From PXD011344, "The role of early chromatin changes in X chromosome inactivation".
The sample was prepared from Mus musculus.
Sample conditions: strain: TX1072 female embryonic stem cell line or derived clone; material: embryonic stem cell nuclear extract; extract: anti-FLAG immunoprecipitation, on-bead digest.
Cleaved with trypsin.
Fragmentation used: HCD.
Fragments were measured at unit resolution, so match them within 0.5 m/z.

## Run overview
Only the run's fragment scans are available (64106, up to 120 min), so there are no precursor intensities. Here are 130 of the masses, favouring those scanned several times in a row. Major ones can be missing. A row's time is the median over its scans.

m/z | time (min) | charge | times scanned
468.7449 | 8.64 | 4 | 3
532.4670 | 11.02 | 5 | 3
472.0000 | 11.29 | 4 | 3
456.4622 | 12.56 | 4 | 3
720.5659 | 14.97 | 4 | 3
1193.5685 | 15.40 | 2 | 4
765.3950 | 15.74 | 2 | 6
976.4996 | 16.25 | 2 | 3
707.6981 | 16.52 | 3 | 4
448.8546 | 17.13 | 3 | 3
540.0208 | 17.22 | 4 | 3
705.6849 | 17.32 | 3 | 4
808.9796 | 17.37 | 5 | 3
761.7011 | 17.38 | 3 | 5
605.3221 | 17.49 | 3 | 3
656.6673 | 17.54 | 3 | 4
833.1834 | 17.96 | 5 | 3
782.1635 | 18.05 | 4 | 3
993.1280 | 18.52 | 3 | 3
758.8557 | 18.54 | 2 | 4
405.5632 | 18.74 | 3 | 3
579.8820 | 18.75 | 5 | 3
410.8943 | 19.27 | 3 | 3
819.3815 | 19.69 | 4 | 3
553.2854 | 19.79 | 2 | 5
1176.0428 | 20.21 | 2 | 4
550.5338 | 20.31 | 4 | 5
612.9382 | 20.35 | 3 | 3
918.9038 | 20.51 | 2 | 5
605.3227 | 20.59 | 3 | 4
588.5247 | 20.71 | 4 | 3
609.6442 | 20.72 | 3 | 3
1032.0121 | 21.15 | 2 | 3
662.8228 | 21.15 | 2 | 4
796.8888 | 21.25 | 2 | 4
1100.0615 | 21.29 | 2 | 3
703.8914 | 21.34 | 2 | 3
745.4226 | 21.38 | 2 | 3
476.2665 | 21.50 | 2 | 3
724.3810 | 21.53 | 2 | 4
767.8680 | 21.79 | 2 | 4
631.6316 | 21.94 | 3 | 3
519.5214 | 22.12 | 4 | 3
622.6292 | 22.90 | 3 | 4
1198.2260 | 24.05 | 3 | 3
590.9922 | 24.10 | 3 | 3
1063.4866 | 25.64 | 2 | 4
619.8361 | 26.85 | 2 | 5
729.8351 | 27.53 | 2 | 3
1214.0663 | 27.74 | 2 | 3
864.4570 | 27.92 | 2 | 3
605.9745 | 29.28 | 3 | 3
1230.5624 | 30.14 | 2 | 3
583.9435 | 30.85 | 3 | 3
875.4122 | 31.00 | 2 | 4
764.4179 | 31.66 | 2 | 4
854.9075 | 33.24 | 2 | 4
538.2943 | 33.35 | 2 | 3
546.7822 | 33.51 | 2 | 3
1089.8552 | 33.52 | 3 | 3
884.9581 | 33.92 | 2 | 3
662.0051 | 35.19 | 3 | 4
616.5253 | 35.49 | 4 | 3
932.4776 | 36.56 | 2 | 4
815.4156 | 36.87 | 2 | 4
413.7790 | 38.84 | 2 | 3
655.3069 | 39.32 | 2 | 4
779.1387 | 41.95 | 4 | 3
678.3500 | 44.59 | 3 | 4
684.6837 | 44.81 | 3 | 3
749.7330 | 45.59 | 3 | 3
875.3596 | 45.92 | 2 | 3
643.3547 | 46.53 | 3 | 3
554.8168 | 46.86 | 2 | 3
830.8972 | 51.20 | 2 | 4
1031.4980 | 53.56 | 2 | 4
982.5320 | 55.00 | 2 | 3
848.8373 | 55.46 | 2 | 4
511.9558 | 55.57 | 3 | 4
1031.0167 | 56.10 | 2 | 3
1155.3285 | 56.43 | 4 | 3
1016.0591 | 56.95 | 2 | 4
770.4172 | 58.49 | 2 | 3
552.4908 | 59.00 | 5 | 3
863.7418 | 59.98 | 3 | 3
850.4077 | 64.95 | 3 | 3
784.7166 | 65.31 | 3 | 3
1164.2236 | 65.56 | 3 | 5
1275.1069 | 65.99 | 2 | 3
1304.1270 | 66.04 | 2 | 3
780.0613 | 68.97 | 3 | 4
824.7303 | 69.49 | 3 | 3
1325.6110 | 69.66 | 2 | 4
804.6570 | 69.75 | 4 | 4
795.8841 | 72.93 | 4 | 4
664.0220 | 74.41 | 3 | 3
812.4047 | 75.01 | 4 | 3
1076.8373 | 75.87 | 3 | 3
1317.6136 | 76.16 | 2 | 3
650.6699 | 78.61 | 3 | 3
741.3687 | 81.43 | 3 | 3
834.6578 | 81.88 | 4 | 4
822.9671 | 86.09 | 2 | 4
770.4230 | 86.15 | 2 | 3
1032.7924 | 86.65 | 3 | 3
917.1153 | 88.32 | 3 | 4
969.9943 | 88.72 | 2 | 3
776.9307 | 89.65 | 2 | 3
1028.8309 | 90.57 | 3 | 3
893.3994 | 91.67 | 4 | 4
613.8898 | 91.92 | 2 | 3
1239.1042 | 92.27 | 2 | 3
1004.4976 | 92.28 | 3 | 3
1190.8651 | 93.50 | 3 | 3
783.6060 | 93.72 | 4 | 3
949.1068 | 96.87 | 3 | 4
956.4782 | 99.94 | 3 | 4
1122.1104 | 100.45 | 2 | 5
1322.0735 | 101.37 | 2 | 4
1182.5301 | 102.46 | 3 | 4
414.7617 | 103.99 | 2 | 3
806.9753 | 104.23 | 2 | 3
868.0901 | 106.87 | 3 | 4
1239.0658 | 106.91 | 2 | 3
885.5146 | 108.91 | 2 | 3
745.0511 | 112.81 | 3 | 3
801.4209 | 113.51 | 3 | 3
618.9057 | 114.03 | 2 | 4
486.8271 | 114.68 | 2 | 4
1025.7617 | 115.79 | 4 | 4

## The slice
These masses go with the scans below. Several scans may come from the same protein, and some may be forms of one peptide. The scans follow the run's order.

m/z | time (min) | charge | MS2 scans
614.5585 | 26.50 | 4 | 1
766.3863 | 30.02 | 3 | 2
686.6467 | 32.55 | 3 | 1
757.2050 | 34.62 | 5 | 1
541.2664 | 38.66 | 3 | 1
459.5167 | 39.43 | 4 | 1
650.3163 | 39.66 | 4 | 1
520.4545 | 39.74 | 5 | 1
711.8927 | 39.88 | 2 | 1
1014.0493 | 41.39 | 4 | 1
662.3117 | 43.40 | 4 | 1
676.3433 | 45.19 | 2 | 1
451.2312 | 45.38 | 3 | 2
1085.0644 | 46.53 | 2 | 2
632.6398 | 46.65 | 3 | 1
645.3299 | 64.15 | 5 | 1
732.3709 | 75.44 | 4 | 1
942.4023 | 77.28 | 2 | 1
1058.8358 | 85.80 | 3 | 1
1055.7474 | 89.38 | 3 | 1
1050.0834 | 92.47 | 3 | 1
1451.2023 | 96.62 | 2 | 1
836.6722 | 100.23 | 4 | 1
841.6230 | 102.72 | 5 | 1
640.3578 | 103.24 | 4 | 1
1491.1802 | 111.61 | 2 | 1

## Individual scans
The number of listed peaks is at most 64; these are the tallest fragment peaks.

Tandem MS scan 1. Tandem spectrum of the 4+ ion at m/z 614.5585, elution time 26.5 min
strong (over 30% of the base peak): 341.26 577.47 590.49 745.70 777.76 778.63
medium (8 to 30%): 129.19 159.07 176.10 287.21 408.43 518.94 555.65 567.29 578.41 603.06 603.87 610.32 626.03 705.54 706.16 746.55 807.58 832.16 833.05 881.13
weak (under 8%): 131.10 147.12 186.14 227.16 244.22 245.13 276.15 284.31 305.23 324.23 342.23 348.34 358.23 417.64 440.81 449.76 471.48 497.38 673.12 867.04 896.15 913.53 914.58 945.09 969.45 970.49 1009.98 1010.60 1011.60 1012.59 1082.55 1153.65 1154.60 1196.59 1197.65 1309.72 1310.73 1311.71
Sequence: AASRDQLRDAS(+79.97)PPPAFKPEPPK [favoured, 80%]; alternatively AAS(+79.97)RDQLRDASPPPAFKPEPPK [outside chance, 5%]
Marked peaks for the leading candidate:
  129.19 y1-H2O
  147.12 y1
  227.16 y2-NH3
  244.22 y2
  284.31 y5²⁺
  324.23 y3-NH3
  341.26 y3
  348.34 y6²⁺
  358.23 a4
  567.29 y5
  577.47 b11-H3PO4²⁺
  590.49 prec-H3PO4⁴⁺
  603.06 y11²⁺
  610.32 prec-H2O⁴⁺
  626.03 b12-H3PO4²⁺
  807.58 b15²⁺
  832.16 b16-H3PO4²⁺
  881.13 b16²⁺
  896.15 b17-H3PO4²⁺
  913.53 y8
  1010.60 y9
  1153.65 b11-H3PO4
  1154.60 b11-H3PO4 isotope

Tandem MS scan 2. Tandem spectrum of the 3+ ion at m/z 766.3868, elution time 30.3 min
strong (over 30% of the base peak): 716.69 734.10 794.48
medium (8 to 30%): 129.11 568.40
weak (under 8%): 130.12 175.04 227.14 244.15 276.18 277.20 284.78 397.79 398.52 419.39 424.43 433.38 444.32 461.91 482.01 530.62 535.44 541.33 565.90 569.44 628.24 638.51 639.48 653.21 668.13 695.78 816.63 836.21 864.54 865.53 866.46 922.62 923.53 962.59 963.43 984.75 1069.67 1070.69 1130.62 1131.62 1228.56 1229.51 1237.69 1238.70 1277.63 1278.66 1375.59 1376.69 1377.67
Sequence: DQLRDAS(+79.97)PPPAFKPEPPKAR [probable, 95%]
Marked peaks:
  175.04 y1
  244.15 b2
  397.79 y7²⁺
  433.38 b8-H3PO4²⁺
  461.91 y8²⁺
  482.01 b9-H3PO4²⁺
  535.44 y9²⁺
  565.90 b11-H3PO4²⁺
  568.40 y5
  569.44 y5 isotope
  628.24 b5
  639.48 b12-H3PO4²⁺
  668.13 y12²⁺
  716.69 y13²⁺
  734.10 prec-H3PO4³⁺
  794.48 y7
  816.63 b15-H3PO4²⁺
  922.62 y8
  923.53 y8 isotope
  962.59 b9-H3PO4
  1069.67 y9
  1070.69 y9 isotope
  1130.62 b11-H3PO4
  1131.62 b11-H3PO4 isotope
  1228.56 b11
  1229.51 b11 isotope
  1237.69 y11
  1238.70 y11 isotope
  1277.63 b12-H3PO4
  1278.66 b12-H3PO4 isotope
  1375.59 b12
  1376.69 b12 isotope

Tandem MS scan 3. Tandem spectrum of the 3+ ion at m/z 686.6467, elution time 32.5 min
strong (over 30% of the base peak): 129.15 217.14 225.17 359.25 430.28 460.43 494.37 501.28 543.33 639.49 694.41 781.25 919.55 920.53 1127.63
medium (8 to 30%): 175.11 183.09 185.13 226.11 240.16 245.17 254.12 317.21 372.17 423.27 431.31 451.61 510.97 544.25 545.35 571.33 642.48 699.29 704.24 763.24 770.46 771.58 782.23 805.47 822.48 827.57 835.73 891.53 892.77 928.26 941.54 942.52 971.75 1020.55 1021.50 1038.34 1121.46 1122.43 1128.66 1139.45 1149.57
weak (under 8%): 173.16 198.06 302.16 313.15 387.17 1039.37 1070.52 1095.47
Sequence: SHFEC(+47.98)EKETPQSLAFTR [probable, 85%]
Marked peaks:
  175.11 y1
  225.17 b2
  372.17 b3
  423.27 y3
  460.43 y8²⁺
  494.37 y4
  501.28 b4
  510.97 y9²⁺ or b8-H2O²⁺
  639.49 y11²⁺
  694.41 y6
  704.24 y12²⁺
  763.24 b6-H2O
  770.46 y13-H2O²⁺
  781.25 b6
  782.23 b6 isotope
  805.47 y7-NH3
  822.48 y7
  919.55 y8
  920.53 y8 isotope
  1020.55 y9
  1021.50 y9 isotope
  1038.34 b8
  1039.37 b8 isotope
  1121.46 b9-H2O
  1122.43 b9-H2O isotope
  1139.45 b9
  1149.57 y10

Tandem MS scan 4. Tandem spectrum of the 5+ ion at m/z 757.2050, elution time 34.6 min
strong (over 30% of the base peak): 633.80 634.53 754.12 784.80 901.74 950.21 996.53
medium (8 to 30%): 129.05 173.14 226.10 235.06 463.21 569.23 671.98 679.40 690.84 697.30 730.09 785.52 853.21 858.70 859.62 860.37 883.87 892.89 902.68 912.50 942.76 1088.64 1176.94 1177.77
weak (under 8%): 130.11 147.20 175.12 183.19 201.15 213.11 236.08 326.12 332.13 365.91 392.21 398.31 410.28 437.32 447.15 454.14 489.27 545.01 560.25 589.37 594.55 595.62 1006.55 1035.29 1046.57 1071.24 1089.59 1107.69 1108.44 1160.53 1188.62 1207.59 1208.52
Sequence: HPDIYAVPIKAPKPDAGLPPHMSSRPPEPQKAPSR [secure, 99%]
Marked peaks:
  175.12 y1
  235.06 b2
  332.13 b3-H2O
  392.21 y7²⁺
  463.21 b4
  633.80 y17³⁺
  679.40 b6-H2O
  697.30 b6
  784.80 y22³⁺ or y14²⁺
  853.21 y15²⁺
  883.87 y25³⁺
  901.74 y16²⁺
  912.50 y8
  942.76 b18²⁺
  950.21 y17²⁺
  996.53 y28³⁺
  1035.29 y19²⁺
  1088.64 y10-H2O
  1108.44 b21²⁺
  1176.94 y22²⁺
  1188.62 b11-NH3

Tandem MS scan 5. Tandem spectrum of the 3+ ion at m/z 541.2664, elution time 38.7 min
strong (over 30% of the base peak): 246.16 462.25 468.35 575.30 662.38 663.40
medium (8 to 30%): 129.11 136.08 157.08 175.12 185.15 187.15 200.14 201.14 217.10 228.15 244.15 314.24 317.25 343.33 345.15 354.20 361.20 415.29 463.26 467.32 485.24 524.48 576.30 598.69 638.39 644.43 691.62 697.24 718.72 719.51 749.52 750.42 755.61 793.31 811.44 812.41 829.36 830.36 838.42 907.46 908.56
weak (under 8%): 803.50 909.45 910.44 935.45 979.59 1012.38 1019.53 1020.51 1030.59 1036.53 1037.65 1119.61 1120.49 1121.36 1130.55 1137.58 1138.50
Sequence: INGTVTENMSLTDAR [secure, 99%]
Marked peaks:
  157.08 y1-H2O
  175.12 y1
  200.14 a2
  228.15 b2
  246.16 y2
  361.20 y3
  415.29 b8²⁺
  462.25 y4
  463.26 y4 isotope
  467.32 b5-H2O
  468.35 b5-NH3
  485.24 b5
  524.48 b10²⁺
  575.30 y5
  576.30 y5 isotope
  644.43 y6-H2O
  662.38 y6
  663.40 y6 isotope
  793.31 y7
  811.44 b8-H2O
  812.41 b8-NH3
  829.36 b8
  907.46 y8
  908.56 y8 isotope
  1036.53 y9
  1037.65 y9 isotope
  1119.61 y10-H2O
  1137.58 y10
  1138.50 y10 isotope

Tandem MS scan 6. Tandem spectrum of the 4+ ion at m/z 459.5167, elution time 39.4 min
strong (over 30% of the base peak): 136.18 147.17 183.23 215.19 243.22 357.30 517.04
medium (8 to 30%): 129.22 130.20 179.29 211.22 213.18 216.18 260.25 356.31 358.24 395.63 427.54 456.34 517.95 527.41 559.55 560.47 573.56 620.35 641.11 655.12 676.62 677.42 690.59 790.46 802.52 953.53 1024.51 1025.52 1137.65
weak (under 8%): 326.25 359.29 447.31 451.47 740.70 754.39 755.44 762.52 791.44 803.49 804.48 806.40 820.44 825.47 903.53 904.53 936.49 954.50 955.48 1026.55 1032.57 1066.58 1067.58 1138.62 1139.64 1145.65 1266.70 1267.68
Sequence: IEIAQKHPDIYAVPIK [secure, 99%]
Marked peaks:
  129.22 y1-H2O
  136.18 immonium Y
  147.17 y1
  179.29 y3²⁺
  215.19 a2
  243.22 b2
  260.25 y2
  356.31 b3
  357.30 y3
  358.24 y3 isotope
  456.34 y4
  517.04 b9²⁺
  527.41 y5
  573.56 b10²⁺
  641.11 y11²⁺
  655.12 b11²⁺
  690.59 b12²⁺ or y6
  740.70 y13²⁺
  802.52 b7-H2O
  820.44 b7
  1032.57 b9
  1145.65 b10

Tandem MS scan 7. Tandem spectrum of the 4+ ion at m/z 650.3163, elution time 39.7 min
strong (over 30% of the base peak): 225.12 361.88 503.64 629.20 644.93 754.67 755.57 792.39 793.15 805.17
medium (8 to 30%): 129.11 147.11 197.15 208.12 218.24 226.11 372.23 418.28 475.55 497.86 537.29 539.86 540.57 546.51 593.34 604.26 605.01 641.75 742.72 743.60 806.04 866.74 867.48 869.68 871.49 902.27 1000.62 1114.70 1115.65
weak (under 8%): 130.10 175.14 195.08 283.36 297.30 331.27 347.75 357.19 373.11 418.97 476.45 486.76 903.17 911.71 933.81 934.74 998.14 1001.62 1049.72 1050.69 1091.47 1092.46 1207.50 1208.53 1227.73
Compared with scan 3, this peptide measures about 540.32 Da heavier. The peaks in common include that scan's b2, b3 and y1.
Sequence: SHFECEKETPQSLAFTRGEVFR [secure, 99%]
Marked peaks:
  175.14 y1
  197.15 a2
  225.12 b2
  372.23 b3
  503.64 y13³⁺
  537.29 y14³⁺ or b9-H2O²⁺
  546.51 b9²⁺
  604.26 b5
  641.75 y11²⁺
  754.67 y13²⁺
  792.39 y20³⁺
  805.17 y14²⁺
  869.68 y15²⁺
  933.81 y16²⁺
  998.14 y17²⁺
  1049.72 y18²⁺
  1091.47 b9

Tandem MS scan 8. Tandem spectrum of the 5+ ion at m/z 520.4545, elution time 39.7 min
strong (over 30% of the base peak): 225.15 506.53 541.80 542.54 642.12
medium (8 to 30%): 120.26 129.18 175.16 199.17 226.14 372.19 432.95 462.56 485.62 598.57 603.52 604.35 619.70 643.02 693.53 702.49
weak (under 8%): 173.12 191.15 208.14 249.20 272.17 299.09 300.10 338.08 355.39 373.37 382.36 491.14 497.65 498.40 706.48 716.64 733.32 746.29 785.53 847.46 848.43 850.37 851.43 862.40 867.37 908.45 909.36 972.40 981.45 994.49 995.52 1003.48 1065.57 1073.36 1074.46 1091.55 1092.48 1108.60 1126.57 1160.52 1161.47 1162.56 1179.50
The same neutral mass as scan 7, in a different charge state and at about the same time. The peaks in common include scan 7's b2, b3, b9, y1 and y11²⁺.
Sequence: SHFECEKETPQSLAFTRGEVFR [secure, 99%]
Marked peaks:
  120.26 immonium F
  175.16 y1
  225.15 b2
  372.19 b3
  382.36 y6²⁺
  432.95 y7²⁺
  506.53 b13³⁺ or y8²⁺
  541.80 y9²⁺
  598.57 y10²⁺
  642.12 y11²⁺
  693.53 b12-H2O²⁺
  702.49 b12²⁺
  733.32 b6
  785.53 b14-H2O²⁺
  847.46 y7-NH3
  848.43 y7-NH3 isotope
  994.49 y8-NH3
  995.52 y8-NH3 isotope
  1065.57 y9-NH3
  1074.46 b9-NH3
  1091.55 b9

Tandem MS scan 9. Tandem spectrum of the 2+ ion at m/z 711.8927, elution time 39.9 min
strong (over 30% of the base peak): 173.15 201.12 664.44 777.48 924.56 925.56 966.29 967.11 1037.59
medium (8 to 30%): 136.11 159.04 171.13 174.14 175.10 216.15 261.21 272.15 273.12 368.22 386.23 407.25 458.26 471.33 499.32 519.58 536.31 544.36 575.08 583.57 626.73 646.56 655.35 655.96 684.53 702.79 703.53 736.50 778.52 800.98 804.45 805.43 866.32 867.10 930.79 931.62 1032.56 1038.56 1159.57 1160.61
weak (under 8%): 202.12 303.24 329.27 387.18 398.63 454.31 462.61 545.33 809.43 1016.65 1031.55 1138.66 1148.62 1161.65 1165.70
Sequence: LGSQIFIKEMTR [secure, 99%]
Marked peaks:
  171.13 b2
  175.10 y1
  368.22 b4-H2O
  386.23 b4
  387.18 b4 isotope
  407.25 y3
  471.33 a5
  499.32 b5
  519.58 y8²⁺
  536.31 y4
  583.57 y9²⁺
  655.35 y11²⁺
  664.44 y5
  702.79 prec-H2O²⁺
  777.48 y6
  778.52 y6 isotope
  924.56 y7
  925.56 y7 isotope
  1016.65 b9
  1037.59 y8
  1038.56 y8 isotope
  1148.62 y9-NH3
  1165.70 y9

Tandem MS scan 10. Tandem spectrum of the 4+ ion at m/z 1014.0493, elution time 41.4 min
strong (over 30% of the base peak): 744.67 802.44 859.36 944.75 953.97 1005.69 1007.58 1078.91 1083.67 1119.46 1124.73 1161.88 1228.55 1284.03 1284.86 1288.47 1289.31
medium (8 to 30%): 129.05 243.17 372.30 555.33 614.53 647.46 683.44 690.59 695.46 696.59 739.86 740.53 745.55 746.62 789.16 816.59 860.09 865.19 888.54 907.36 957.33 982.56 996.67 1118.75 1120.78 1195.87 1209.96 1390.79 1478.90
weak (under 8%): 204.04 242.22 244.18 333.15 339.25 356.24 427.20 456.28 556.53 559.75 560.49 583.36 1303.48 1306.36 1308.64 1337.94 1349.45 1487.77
Compared with scan 6, the neutral mass is about 2218.13 Da heavier. Shared peaks include scan 6's b2 and b3. Shifted by that mass, divided by the ion's charge: scan 6's y3²⁺ to 1288.47 (y24²⁺ here).
Sequence: IEIAQKHPDIYAVPIKAPKPDAGLPPHMSSRPPEPQK [secure, 99%]
Marked peaks:
  129.05 y1-H2O
  243.17 b2
  356.24 b3
  372.30 y3
  427.20 b4
  555.33 b5
  647.46 y11²⁺
  683.44 b6
  690.59 b12²⁺ or y19³⁺
  695.46 y6
  739.86 b13²⁺
  744.67 y13²⁺
  802.44 b7-H2O
  859.36 y24³⁺
  865.19 y16²⁺
  888.54 b25³⁺
  944.75 b17²⁺
  1078.91 y30³⁺
  1083.67 y20²⁺
  1119.46 y21²⁺
  1124.73 y31³⁺
  1209.96 y33³⁺
  1284.03 b24²⁺
  1288.47 y24²⁺
  1308.64 b11
  1337.94 y25²⁺
  1390.79 y12
  1478.90 b13
  1487.77 y13

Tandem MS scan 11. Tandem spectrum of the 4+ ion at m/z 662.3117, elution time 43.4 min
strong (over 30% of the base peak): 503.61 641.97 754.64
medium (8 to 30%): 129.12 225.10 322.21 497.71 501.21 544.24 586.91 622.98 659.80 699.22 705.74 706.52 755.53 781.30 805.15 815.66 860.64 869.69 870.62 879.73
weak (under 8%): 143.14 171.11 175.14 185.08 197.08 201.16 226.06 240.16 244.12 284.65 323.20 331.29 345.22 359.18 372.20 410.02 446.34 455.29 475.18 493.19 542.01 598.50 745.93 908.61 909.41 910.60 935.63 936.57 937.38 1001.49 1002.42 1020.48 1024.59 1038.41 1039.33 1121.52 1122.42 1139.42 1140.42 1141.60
Compared with scan 8, this peptide measures about 47.98 Da heavier. Recurring here: that scan's b2, b3, y1, y9²⁺, y10²⁺ and y11²⁺. Moved by the same mass: scan 8's b6 to 781.30, b9 to 1139.42.
Sequence: SHFEC(+47.98)EKETPQSLAFTRGEVFR [probable, 85%]
Marked peaks:
  175.14 y1
  197.08 a2
  225.10 b2
  322.21 y2
  372.20 b3
  455.29 b7²⁺
  501.21 b4
  503.61 y13³⁺
  542.01 y9²⁺
  598.50 y10²⁺
  622.98 y16³⁺ or b16-H2O³⁺
  641.97 y11²⁺
  705.74 y12²⁺
  754.64 y13²⁺
  781.30 b6
  805.15 y14²⁺
  860.64 y15-H2O²⁺
  869.69 y15²⁺
  909.41 b7
  910.60 b7 isotope
  1038.41 b8
  1121.52 b9-H2O
  1139.42 b9
  1140.42 b9 isotope

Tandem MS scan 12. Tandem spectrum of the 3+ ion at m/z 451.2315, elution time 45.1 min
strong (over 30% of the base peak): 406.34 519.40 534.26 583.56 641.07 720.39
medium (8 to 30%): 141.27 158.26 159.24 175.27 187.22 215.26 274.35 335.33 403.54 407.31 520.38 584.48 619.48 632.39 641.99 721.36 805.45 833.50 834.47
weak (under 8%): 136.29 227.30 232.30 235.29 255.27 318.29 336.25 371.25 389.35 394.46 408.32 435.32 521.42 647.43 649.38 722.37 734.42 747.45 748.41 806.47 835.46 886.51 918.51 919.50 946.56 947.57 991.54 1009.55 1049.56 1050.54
Sequence: ADVYRDILACGR [secure, 99%]
Marked peaks:
  136.29 immonium Y
  158.26 y1-NH3
  159.24 a2
  175.27 y1
  187.22 b2
  215.26 y2-NH3
  232.30 y2
  318.29 y3-NH3
  335.33 y3
  406.34 y4
  407.31 y4 isotope
  519.40 y5
  534.26 y9²⁺
  583.56 y10²⁺
  632.39 y6
  641.07 y11²⁺
  720.39 b6
  721.36 b6 isotope
  747.45 y7
  748.41 y7 isotope
  833.50 b7
  834.47 b7 isotope
  946.56 b8
  947.57 b8 isotope

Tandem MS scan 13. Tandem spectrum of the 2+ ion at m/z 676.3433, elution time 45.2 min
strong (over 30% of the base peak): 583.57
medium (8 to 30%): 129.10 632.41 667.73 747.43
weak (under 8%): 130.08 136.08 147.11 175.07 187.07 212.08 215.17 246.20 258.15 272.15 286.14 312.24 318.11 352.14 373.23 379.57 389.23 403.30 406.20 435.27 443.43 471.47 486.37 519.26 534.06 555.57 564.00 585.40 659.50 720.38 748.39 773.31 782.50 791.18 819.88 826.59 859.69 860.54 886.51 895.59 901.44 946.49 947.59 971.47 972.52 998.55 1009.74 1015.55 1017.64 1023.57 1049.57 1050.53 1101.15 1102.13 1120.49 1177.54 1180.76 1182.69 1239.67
The same neutral mass as scan 12, at another charge and at about the same time. Recurring here: that scan's b6, b8, y1, y4, y5, y6, y7 and y10²⁺.
Sequence: ADVYRDILACGR [secure, 99%]
Marked peaks:
  136.08 immonium Y
  175.07 y1
  187.07 b2
  215.17 y2-NH3
  258.15 a3
  286.14 b3
  318.11 y3-NH3
  389.23 y4-NH3
  406.20 y4
  519.26 y5
  583.57 y10²⁺
  632.41 y6
  720.38 b6
  747.43 y7
  748.39 y7 isotope
  886.51 y8-NH3
  946.49 b8
  947.59 b8 isotope
  1017.64 b9
  1049.57 y9-NH3
  1050.53 y9-NH3 isotope
  1120.49 b10
  1177.54 b11

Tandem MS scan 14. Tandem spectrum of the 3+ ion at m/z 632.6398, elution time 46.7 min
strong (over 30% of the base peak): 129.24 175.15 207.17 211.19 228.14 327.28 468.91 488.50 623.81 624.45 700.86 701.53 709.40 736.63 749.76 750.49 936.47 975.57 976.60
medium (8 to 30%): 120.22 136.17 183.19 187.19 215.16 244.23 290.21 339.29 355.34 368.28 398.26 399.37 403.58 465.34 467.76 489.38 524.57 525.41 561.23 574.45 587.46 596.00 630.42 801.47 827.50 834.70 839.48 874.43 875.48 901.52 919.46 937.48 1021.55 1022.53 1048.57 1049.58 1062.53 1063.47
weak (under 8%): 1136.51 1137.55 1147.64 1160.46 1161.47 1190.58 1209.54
Sequence: VQVAPLQGS(+79.97)PPLSHDDR [secure, 98%]
Marked peaks:
  175.15 y1
  211.19 b2-NH3
  228.14 b2
  290.21 y2
  327.28 b3
  398.26 b4
  468.91 y8²⁺
  596.00 y11-H3PO4²⁺
  701.53 y12²⁺
  736.63 y14-H3PO4²⁺ or b7
  749.76 y13²⁺
  839.48 y7
  919.46 y8-NH3
  936.47 y8
  937.48 y8 isotope
  1062.53 y10-H3PO4
  1063.47 y10-H3PO4 isotope
  1136.51 b11-H2O
  1160.46 y10
  1161.47 y10 isotope
  1190.58 y11-H3PO4

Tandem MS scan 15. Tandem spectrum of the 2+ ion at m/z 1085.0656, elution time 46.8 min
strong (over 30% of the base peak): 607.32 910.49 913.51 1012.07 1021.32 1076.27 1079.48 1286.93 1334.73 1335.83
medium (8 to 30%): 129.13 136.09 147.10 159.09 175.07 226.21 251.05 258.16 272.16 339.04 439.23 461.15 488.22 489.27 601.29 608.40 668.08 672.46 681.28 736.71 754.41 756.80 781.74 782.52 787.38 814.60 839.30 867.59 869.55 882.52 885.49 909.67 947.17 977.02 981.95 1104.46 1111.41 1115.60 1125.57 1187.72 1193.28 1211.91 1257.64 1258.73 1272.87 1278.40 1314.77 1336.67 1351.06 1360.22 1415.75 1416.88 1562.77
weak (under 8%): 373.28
Sequence: SREDLAAAVSVSTKFPAYEK [secure, 99%]
Marked peaks:
  129.13 y1-H2O
  136.09 immonium Y
  147.10 y1
  226.21 b2-H2O
  258.16 y2-H2O
  373.28 b3
  439.23 y3
  488.22 b4
  601.29 b5
  607.32 y5
  608.40 y5 isotope
  672.46 b6
  754.41 y6
  882.52 y7
  885.49 a9
  913.51 b9
  1012.07 b19²⁺
  1076.27 prec-H2O²⁺
  1415.75 b14
  1416.88 b14 isotope
  1562.77 b15

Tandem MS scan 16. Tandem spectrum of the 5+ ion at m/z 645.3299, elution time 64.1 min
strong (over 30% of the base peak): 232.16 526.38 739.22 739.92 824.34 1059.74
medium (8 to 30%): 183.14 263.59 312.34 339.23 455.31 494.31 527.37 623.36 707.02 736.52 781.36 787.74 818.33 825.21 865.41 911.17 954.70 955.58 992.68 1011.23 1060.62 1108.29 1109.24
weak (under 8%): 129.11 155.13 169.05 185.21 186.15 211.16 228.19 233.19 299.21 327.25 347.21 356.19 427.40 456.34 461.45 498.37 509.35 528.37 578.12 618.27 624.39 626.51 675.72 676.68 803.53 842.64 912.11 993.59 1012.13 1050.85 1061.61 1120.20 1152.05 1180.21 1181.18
Sequence: KVQVAPLQGSPPLSHDDRGFEVIEEFDGR [secure, 99%]
Marked peaks:
  211.16 b2-NH3
  228.19 b2
  232.16 y2
  263.59 b5²⁺
  312.34 b6²⁺ or y5²⁺
  339.23 b3-NH3
  347.21 y3
  356.19 b3
  455.31 b4
  456.34 b4 isotope
  461.45 b9²⁺
  494.31 y4
  498.37 a5
  509.35 b5-NH3
  526.38 b5
  527.37 b5 isotope
  623.36 y5 or b6
  707.02 y18³⁺
  736.52 b7
  739.22 y19³⁺
  842.64 y14²⁺
  865.41 y7
  911.17 y15²⁺
  954.70 y16²⁺ or b18-H2O²⁺
  1011.23 y17²⁺
  1059.74 y18²⁺
  1108.29 y19²⁺

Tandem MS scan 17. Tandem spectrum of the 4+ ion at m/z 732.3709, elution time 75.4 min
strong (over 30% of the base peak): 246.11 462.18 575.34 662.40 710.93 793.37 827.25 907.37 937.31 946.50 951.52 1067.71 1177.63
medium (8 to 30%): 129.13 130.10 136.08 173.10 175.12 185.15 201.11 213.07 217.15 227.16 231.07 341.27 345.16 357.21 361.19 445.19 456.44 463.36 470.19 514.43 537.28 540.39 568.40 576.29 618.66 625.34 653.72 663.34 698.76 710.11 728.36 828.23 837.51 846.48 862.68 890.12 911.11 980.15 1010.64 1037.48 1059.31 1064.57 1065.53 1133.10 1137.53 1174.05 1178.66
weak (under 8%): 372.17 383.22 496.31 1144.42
Against scan 5, this peptide measures about 1304.68 Da heavier. Shared peaks include that scan's y2, y3, y4, y5, y6, y7, y8 and y10. Shifted by that mass, divided by the ion's charge: that scan's b8²⁺ to 1067.71 (b20²⁺ here).
Sequence: DGNLHEGDIILKINGTVTENMSLTDAR [secure, 99%]
Marked peaks:
  173.10 b2
  175.12 y1
  246.11 y2
  361.19 y3
  372.17 a4
  383.22 b4-NH3
  445.19 y4-NH3
  462.18 y4
  463.36 y4 isotope
  537.28 b5
  575.34 y5
  576.29 y5 isotope
  662.40 y6
  663.34 y6 isotope
  710.11 b13²⁺
  793.37 y7
  907.37 y8
  946.50 b18²⁺
  951.52 b9
  1010.64 b19²⁺
  1064.57 b10
  1065.53 b10 isotope
  1067.71 b20²⁺
  1133.10 b21²⁺
  1137.53 y10
  1177.63 b11
  1178.66 b11 isotope

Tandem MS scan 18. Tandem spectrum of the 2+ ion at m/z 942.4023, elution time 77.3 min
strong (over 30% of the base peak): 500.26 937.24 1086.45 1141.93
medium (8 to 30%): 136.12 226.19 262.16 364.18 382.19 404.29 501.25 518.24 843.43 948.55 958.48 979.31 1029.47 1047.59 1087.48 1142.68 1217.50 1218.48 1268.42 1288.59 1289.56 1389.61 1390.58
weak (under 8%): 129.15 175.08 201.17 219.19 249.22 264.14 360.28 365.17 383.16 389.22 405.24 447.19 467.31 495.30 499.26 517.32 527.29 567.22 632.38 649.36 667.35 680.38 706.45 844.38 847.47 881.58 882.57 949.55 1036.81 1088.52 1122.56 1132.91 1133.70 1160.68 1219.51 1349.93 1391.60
Sequence: MSYLTAMGADYLSCDSR [secure, 99%]
Marked peaks:
  136.12 immonium Y
  175.08 y1
  201.17 b2-H2O
  219.19 b2
  262.16 y2
  364.18 b3-H2O
  382.19 b3
  383.16 b3 isotope
  467.31 a4
  495.30 b4
  567.22 y5
  649.36 b6-H2O
  667.35 b6
  680.38 y6
  843.43 y7
  844.38 y7 isotope
  958.48 y8
  1029.47 y9
  1086.45 y10
  1087.48 y10 isotope
  1217.50 y11
  1218.48 y11 isotope
  1288.59 y12
  1289.56 y12 isotope
  1389.61 y13
  1390.58 y13 isotope

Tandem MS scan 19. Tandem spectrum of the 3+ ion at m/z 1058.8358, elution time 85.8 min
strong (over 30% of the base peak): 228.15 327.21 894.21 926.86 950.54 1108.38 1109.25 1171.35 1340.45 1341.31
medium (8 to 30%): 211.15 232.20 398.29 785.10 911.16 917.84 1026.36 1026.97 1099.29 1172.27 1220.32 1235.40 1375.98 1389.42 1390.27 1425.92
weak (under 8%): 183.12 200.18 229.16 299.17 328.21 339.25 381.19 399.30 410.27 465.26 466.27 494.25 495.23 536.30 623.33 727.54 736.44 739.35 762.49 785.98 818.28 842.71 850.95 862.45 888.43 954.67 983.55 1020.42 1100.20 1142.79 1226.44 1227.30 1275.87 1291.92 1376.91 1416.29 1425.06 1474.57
Compared with scan 14, the neutral mass is about 1278.59 Da heavier. Shared peaks include that scan's b2, b3 and b4. Shifted by that mass, divided by the ion's charge: scan 14's y8²⁺ to 1108.38 (y19²⁺ here), y13²⁺ to 1389.42 (y24²⁺ here).
Sequence: VQVAPLQGS(+79.97)PPLSHDDRGFEVIEEFDGR [probable, 95%]
Marked peaks:
  200.18 a2
  211.15 b2-NH3
  228.15 b2
  232.20 y2
  299.17 a3
  327.21 b3
  381.19 b4-NH3
  398.29 b4
  399.30 b4 isotope
  494.25 y4
  495.23 b5
  623.33 y5
  727.54 y12²⁺
  736.44 b7
  785.10 y13²⁺
  842.71 y14²⁺
  862.45 b9-H3PO4
  894.21 y23³⁺
  911.16 y15²⁺
  917.84 y25-H3PO4³⁺
  926.86 y24³⁺
  950.54 y25³⁺ or y26-H3PO4³⁺
  954.67 y16²⁺
  1026.36 prec-H3PO4³⁺
  1099.29 y19-H2O²⁺
  1108.38 y19²⁺
  1142.79 y20-H3PO4²⁺
  1171.35 y21-H3PO4²⁺
  1220.32 y21²⁺
  1235.40 y22-H3PO4²⁺
  1340.45 y23²⁺ or y24-H3PO4²⁺
  1375.98 y25-H3PO4²⁺
  1389.42 y24²⁺

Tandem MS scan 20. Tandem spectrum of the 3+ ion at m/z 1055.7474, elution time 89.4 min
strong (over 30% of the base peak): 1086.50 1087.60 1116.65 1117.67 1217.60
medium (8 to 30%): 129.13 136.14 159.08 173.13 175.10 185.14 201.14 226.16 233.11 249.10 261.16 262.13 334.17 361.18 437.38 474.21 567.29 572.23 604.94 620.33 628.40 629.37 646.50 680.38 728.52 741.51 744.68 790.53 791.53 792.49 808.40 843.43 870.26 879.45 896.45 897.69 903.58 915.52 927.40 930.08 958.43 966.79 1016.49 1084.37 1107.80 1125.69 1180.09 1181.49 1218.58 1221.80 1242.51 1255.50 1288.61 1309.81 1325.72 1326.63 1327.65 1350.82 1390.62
Sequence: MEGM(+15.99)DDDAEDRMSYLTAMGADYLSCDSR picked at isotope +1 [favoured, 70%]; alternatively MEGMDDDAEDRM(+15.99)SYLTAMGADYLSCDSR picked at isotope +1 [outside chance, 10%]; alternatively M(+15.99)EGMDDDAEDRMSYLTAMGADYLSCDSR picked at isotope +1 [outside chance, 10%]
Marked peaks for the leading candidate:
  136.14 immonium Y
  175.10 y1
  233.11 a2
  261.16 b2
  262.13 y2
  567.29 y5
  680.38 y6
  843.43 y7
  879.45 b15-H2O²⁺
  930.08 b16-H2O²⁺
  958.43 y8
  1086.50 y10
  1087.60 y10 isotope
  1217.60 y11
  1218.58 y11 isotope
  1288.61 y12
  1350.82 y24²⁺

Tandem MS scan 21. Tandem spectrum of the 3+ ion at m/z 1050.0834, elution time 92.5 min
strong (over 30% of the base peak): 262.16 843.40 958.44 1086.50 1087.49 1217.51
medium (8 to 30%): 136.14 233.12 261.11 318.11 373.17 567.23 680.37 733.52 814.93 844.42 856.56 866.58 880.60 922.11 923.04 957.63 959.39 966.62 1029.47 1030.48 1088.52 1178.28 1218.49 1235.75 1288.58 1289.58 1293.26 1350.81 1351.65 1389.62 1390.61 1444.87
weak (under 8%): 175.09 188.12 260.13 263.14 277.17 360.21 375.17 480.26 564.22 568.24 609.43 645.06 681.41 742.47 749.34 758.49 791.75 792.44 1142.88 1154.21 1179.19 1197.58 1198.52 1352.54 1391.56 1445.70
Compared with scan 18, this peptide measures about 1264.44 Da heavier. Recurring here: that scan's y6, y7, y8, y9, y10, y11, y12 and y13.
Sequence: MEGMDDDAEDRMSYLTAMGADYLSCDSR [secure, 99%]
Marked peaks:
  136.14 immonium Y
  175.09 y1
  233.12 a2
  261.11 b2
  262.16 y2
  318.11 b3
  360.21 y3-NH3
  480.26 y4
  564.22 b5
  567.23 y5
  568.24 y5 isotope
  609.43 y11²⁺
  680.37 y6
  681.41 y6 isotope
  742.47 b13²⁺
  814.93 b14-H2O²⁺
  843.40 y7
  844.42 y7 isotope
  880.60 b15²⁺
  922.11 b16-H2O²⁺
  957.63 b17-H2O²⁺ or y26-H2O³⁺
  958.44 y8
  959.39 y8 isotope
  966.62 b17²⁺
  1029.47 y9
  1030.48 y9 isotope
  1086.50 y10
  1087.49 y10 isotope
  1178.28 y21²⁺
  1217.51 y11
  1218.49 y11 isotope
  1235.75 y22²⁺
  1288.58 y12
  1289.58 y12 isotope
  1293.26 y23²⁺
  1350.81 y24²⁺
  1389.62 y13
  1390.61 y13 isotope
  1444.87 y26²⁺

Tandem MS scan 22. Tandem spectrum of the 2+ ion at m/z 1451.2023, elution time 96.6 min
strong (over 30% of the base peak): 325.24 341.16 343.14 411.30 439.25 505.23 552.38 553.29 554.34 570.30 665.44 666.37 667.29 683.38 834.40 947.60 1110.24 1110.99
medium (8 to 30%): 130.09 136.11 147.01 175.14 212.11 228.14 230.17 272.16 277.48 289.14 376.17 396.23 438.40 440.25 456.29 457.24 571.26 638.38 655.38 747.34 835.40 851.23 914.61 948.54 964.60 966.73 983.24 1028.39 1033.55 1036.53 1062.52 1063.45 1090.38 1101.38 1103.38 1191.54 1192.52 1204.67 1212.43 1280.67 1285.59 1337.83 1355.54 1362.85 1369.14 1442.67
Sequence: QTLINIPALNDSDSEVEDISEIESNR [secure, 99%]
Marked peaks:
  175.14 y1
  212.11 b2-H2O
  230.17 b2
  272.16 y2-NH3
  289.14 y2
  325.24 b3-H2O
  343.14 b3
  376.17 y3
  438.40 b4-H2O
  439.25 b4-NH3
  440.25 b4-NH3 isotope
  456.29 b4
  505.23 y4
  552.38 b5-H2O
  553.29 b5-NH3
  554.34 b5-NH3 isotope
  570.30 b5
  571.26 b5 isotope
  655.38 a6
  665.44 b6-H2O
  666.37 b6-NH3
  667.29 b6-NH3 isotope
  683.38 b6
  747.34 y6
  834.40 y7
  835.40 y7 isotope
  947.60 y8 or b9-NH3
  964.60 b9
  1062.52 y9
  1110.24 y20²⁺
  1191.54 y10
  1192.52 y10 isotope
  1280.67 b12

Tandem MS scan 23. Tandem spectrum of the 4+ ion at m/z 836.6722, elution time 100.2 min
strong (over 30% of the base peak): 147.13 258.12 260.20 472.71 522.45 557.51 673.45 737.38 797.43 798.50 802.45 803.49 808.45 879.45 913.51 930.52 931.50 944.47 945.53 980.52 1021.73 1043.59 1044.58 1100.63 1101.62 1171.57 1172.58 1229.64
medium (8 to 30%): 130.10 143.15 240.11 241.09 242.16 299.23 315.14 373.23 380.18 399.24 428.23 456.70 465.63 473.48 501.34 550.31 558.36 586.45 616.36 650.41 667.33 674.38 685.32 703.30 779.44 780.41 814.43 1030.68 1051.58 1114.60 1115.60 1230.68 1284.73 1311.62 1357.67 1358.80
Sequence: LAGGNDVGIFVAGIQEGTSAEQEGLQEGDQILK [secure, 99%]
Marked peaks:
  130.10 y1-NH3
  147.13 y1
  242.16 b3
  260.20 y2
  299.23 b4
  373.23 y3
  399.24 b9²⁺
  501.34 y4
  522.45 y9²⁺ or b11²⁺
  586.45 b13²⁺
  616.36 y5
  667.33 b8-NH3
  673.45 y6
  674.38 y6 isotope
  779.44 b9-H2O or y14²⁺
  780.41 b9-NH3
  797.43 b9
  798.50 b9 isotope
  802.45 y7
  803.49 y7 isotope
  913.51 y8-NH3
  930.52 y8
  931.50 y8 isotope
  944.47 b10
  945.53 b10 isotope
  1030.68 y19²⁺
  1043.59 y9 or b11
  1100.63 y10
  1101.62 y10 isotope
  1114.60 b12
  1171.57 b13
  1172.58 b13 isotope
  1229.64 y11
  1230.68 y11 isotope
  1284.73 b14
  1357.67 y12
  1358.80 y12 isotope

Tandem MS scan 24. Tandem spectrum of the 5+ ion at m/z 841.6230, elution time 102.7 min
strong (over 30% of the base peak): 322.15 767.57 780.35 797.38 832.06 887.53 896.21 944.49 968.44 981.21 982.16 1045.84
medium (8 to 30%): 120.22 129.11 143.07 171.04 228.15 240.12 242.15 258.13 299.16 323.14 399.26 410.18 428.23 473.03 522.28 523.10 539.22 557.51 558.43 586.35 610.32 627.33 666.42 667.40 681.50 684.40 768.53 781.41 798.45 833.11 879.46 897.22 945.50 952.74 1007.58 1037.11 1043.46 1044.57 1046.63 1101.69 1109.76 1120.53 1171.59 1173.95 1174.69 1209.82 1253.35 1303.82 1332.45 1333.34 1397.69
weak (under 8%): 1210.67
Compared with scan 23, this peptide measures about 860.42 Da heavier. Recurring here: that scan's b3, b4, b9, b10 and b13. Shifted by that mass: scan 23's y1 to 1007.58 (y8 here), y2 to 1120.53 (y9 here).
Sequence: LAGGNDVGIFVAGIQEGTSAEQEGLQEGDQILKVNTQDFR [secure, 99%]
Marked peaks:
  242.15 b3
  299.16 b4
  322.15 y2
  610.32 b7-NH3
  627.33 b7
  681.50 y11²⁺
  684.40 b8
  767.57 y13²⁺
  780.35 y6
  781.41 y6 isotope
  797.38 b9
  798.45 b9 isotope
  832.06 y14²⁺
  879.46 y7
  896.21 y15²⁺
  944.49 b10
  945.50 b10 isotope
  952.74 y16²⁺
  981.21 y17²⁺
  1007.58 y8
  1043.46 b11
  1044.57 b11 isotope
  1045.84 y18²⁺
  1109.76 y19²⁺
  1120.53 y9
  1171.59 b13
  1209.82 y21²⁺
  1253.35 y22²⁺
  1303.82 y23²⁺
  1332.45 y24²⁺

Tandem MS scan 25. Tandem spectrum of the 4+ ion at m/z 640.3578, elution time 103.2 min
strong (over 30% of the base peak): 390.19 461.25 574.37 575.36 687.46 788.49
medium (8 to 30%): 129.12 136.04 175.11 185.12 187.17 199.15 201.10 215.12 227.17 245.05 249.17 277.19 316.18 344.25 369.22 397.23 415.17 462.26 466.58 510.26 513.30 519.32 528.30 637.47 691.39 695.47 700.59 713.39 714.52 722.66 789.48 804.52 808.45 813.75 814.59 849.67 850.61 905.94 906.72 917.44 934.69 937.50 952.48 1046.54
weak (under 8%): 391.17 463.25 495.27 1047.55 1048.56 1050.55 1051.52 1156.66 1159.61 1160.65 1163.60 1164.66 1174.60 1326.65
Sequence: EDAVLYLLEIPKGETVTILAQSR [secure, 99%]
Marked peaks:
  136.04 immonium Y
  175.11 y1
  227.17 b2-H2O
  245.05 b2
  316.18 b3
  344.25 y6²⁺
  390.19 y3
  391.17 y3 isotope
  397.23 b4-H2O
  415.17 b4
  461.25 y4
  462.26 y4 isotope
  510.26 b5-H2O
  528.30 b5
  574.37 y5
  575.36 y5 isotope
  687.46 y6
  691.39 b6
  700.59 y13²⁺
  788.49 y7
  789.48 y7 isotope
  804.52 b7
  917.44 b8
  934.69 y17²⁺
  1046.54 b9
  1047.55 b9 isotope
  1156.66 y11-H2O
  1159.61 b10
  1160.65 b10 isotope
  1174.60 y11

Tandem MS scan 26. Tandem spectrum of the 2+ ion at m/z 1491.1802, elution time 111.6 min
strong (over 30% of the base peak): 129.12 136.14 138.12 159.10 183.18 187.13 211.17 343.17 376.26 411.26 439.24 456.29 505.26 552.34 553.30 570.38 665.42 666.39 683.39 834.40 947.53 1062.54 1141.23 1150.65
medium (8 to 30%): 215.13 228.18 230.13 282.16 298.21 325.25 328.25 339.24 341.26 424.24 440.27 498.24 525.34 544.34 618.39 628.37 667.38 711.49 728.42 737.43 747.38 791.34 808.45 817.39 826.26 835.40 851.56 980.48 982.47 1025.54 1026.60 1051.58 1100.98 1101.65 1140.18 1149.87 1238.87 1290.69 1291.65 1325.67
Relative to scan 22, this peptide measures about 79.96 Da heavier. The peaks in common include that scan's b4, b5, b6, y3, y4, y6, y7 and y9.
Sequence: QTLINIPALNDSDS(+79.97)EVEDISEIESNR [uncertain, 55%]; alternatively QTLINIPALNDS(+79.97)DSEVEDISEIESNR [outside chance, 30%]
Marked peaks for the leading candidate:
  230.13 b2
  325.25 b3-H2O
  343.17 b3
  376.26 y3
  439.24 b4-NH3
  440.27 b4-NH3 isotope
  456.29 b4
  505.26 y4
  552.34 b5-H2O
  553.30 b5-NH3
  570.38 b5
  618.39 y5
  665.42 b6-H2O
  666.39 b6-NH3
  667.38 b6-NH3 isotope
  683.39 b6
  747.38 y6
  817.39 y7-NH3
  834.40 y7
  835.40 y7 isotope
  851.56 b8
  947.53 y8
  1062.54 y9
  1100.98 y20-H3PO4²⁺
  1101.65 y19²⁺
  1290.69 y11
  1291.65 y11 isotope

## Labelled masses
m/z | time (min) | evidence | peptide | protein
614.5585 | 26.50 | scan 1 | AASRDQLRDAS(+79.97)PPPAFKPEPPK (site uncertain) | Tjp2
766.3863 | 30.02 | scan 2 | DQLRDAS(+79.97)PPPAFKPEPPKAR | Tjp2
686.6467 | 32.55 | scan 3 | SHFEC(+47.98)EKETPQSLAFTR | Tjp2
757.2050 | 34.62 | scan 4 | HPDIYAVPIKAPKPDAGLPPHMSSRPPEPQKAPSR | Tjp2
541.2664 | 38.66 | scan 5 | INGTVTENMSLTDAR | Tjp2
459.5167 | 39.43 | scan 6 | IEIAQKHPDIYAVPIK | Tjp2
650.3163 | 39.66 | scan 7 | SHFECEKETPQSLAFTRGEVFR | Tjp2
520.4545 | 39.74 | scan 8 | SHFECEKETPQSLAFTRGEVFR | Tjp2
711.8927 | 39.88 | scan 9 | LGSQIFIKEMTR | Tjp2
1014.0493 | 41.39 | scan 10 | IEIAQKHPDIYAVPIKAPKPDAGLPPHMSSRPPEPQK | Tjp2
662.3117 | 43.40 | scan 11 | SHFEC(+47.98)EKETPQSLAFTRGEVFR | Tjp2
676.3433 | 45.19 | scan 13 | ADVYRDILACGR | Tjp2
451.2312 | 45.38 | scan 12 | ADVYRDILACGR | Tjp2
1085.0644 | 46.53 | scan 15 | SREDLAAAVSVSTKFPAYEK | Tjp2
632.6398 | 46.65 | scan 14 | VQVAPLQGS(+79.97)PPLSHDDR | Tjp2
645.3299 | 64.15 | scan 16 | KVQVAPLQGSPPLSHDDRGFEVIEEFDGR | Tjp2
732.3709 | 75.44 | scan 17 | DGNLHEGDIILKINGTVTENMSLTDAR | Tjp2
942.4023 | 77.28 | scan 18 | MSYLTAMGADYLSCDSR | Tjp2
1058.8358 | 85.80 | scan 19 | VQVAPLQGS(+79.97)PPLSHDDRGFEVIEEFDGR | Tjp2
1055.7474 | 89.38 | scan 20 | MEGM(+15.99)DDDAEDRMSYLTAMGADYLSCDSR picked at isotope +1 (site uncertain) | Tjp2
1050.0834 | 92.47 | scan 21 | MEGMDDDAEDRMSYLTAMGADYLSCDSR | Tjp2
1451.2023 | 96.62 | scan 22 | QTLINIPALNDSDSEVEDISEIESNR | Tjp2
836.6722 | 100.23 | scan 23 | LAGGNDVGIFVAGIQEGTSAEQEGLQEGDQILK | Tjp2
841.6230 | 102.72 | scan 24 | LAGGNDVGIFVAGIQEGTSAEQEGLQEGDQILKVNTQDFR | Tjp2
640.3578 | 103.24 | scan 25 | EDAVLYLLEIPKGETVTILAQSR | Tjp2
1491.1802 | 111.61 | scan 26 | QTLINIPALNDSDS(+79.97)EVEDISEIESNR (site uncertain) | Tjp2

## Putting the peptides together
- Scans 1, 2, 3, 4, 5, 6, 7, 8, 9, 10, 11, 12, 13, 14, 15, 16, 17, 18, 19, 20, 21, 22, 23, 24, 25 and 26: 21 peptides of Tight junction protein 2 (Tjp2, Q9Z0U1). These scans cover residues 98-126, 303-314, 321-347, 367-392, 505-544, 549-583, 591-612, 684-703, 872-899, 958-981 and 1085-1125 of its 1167 residues.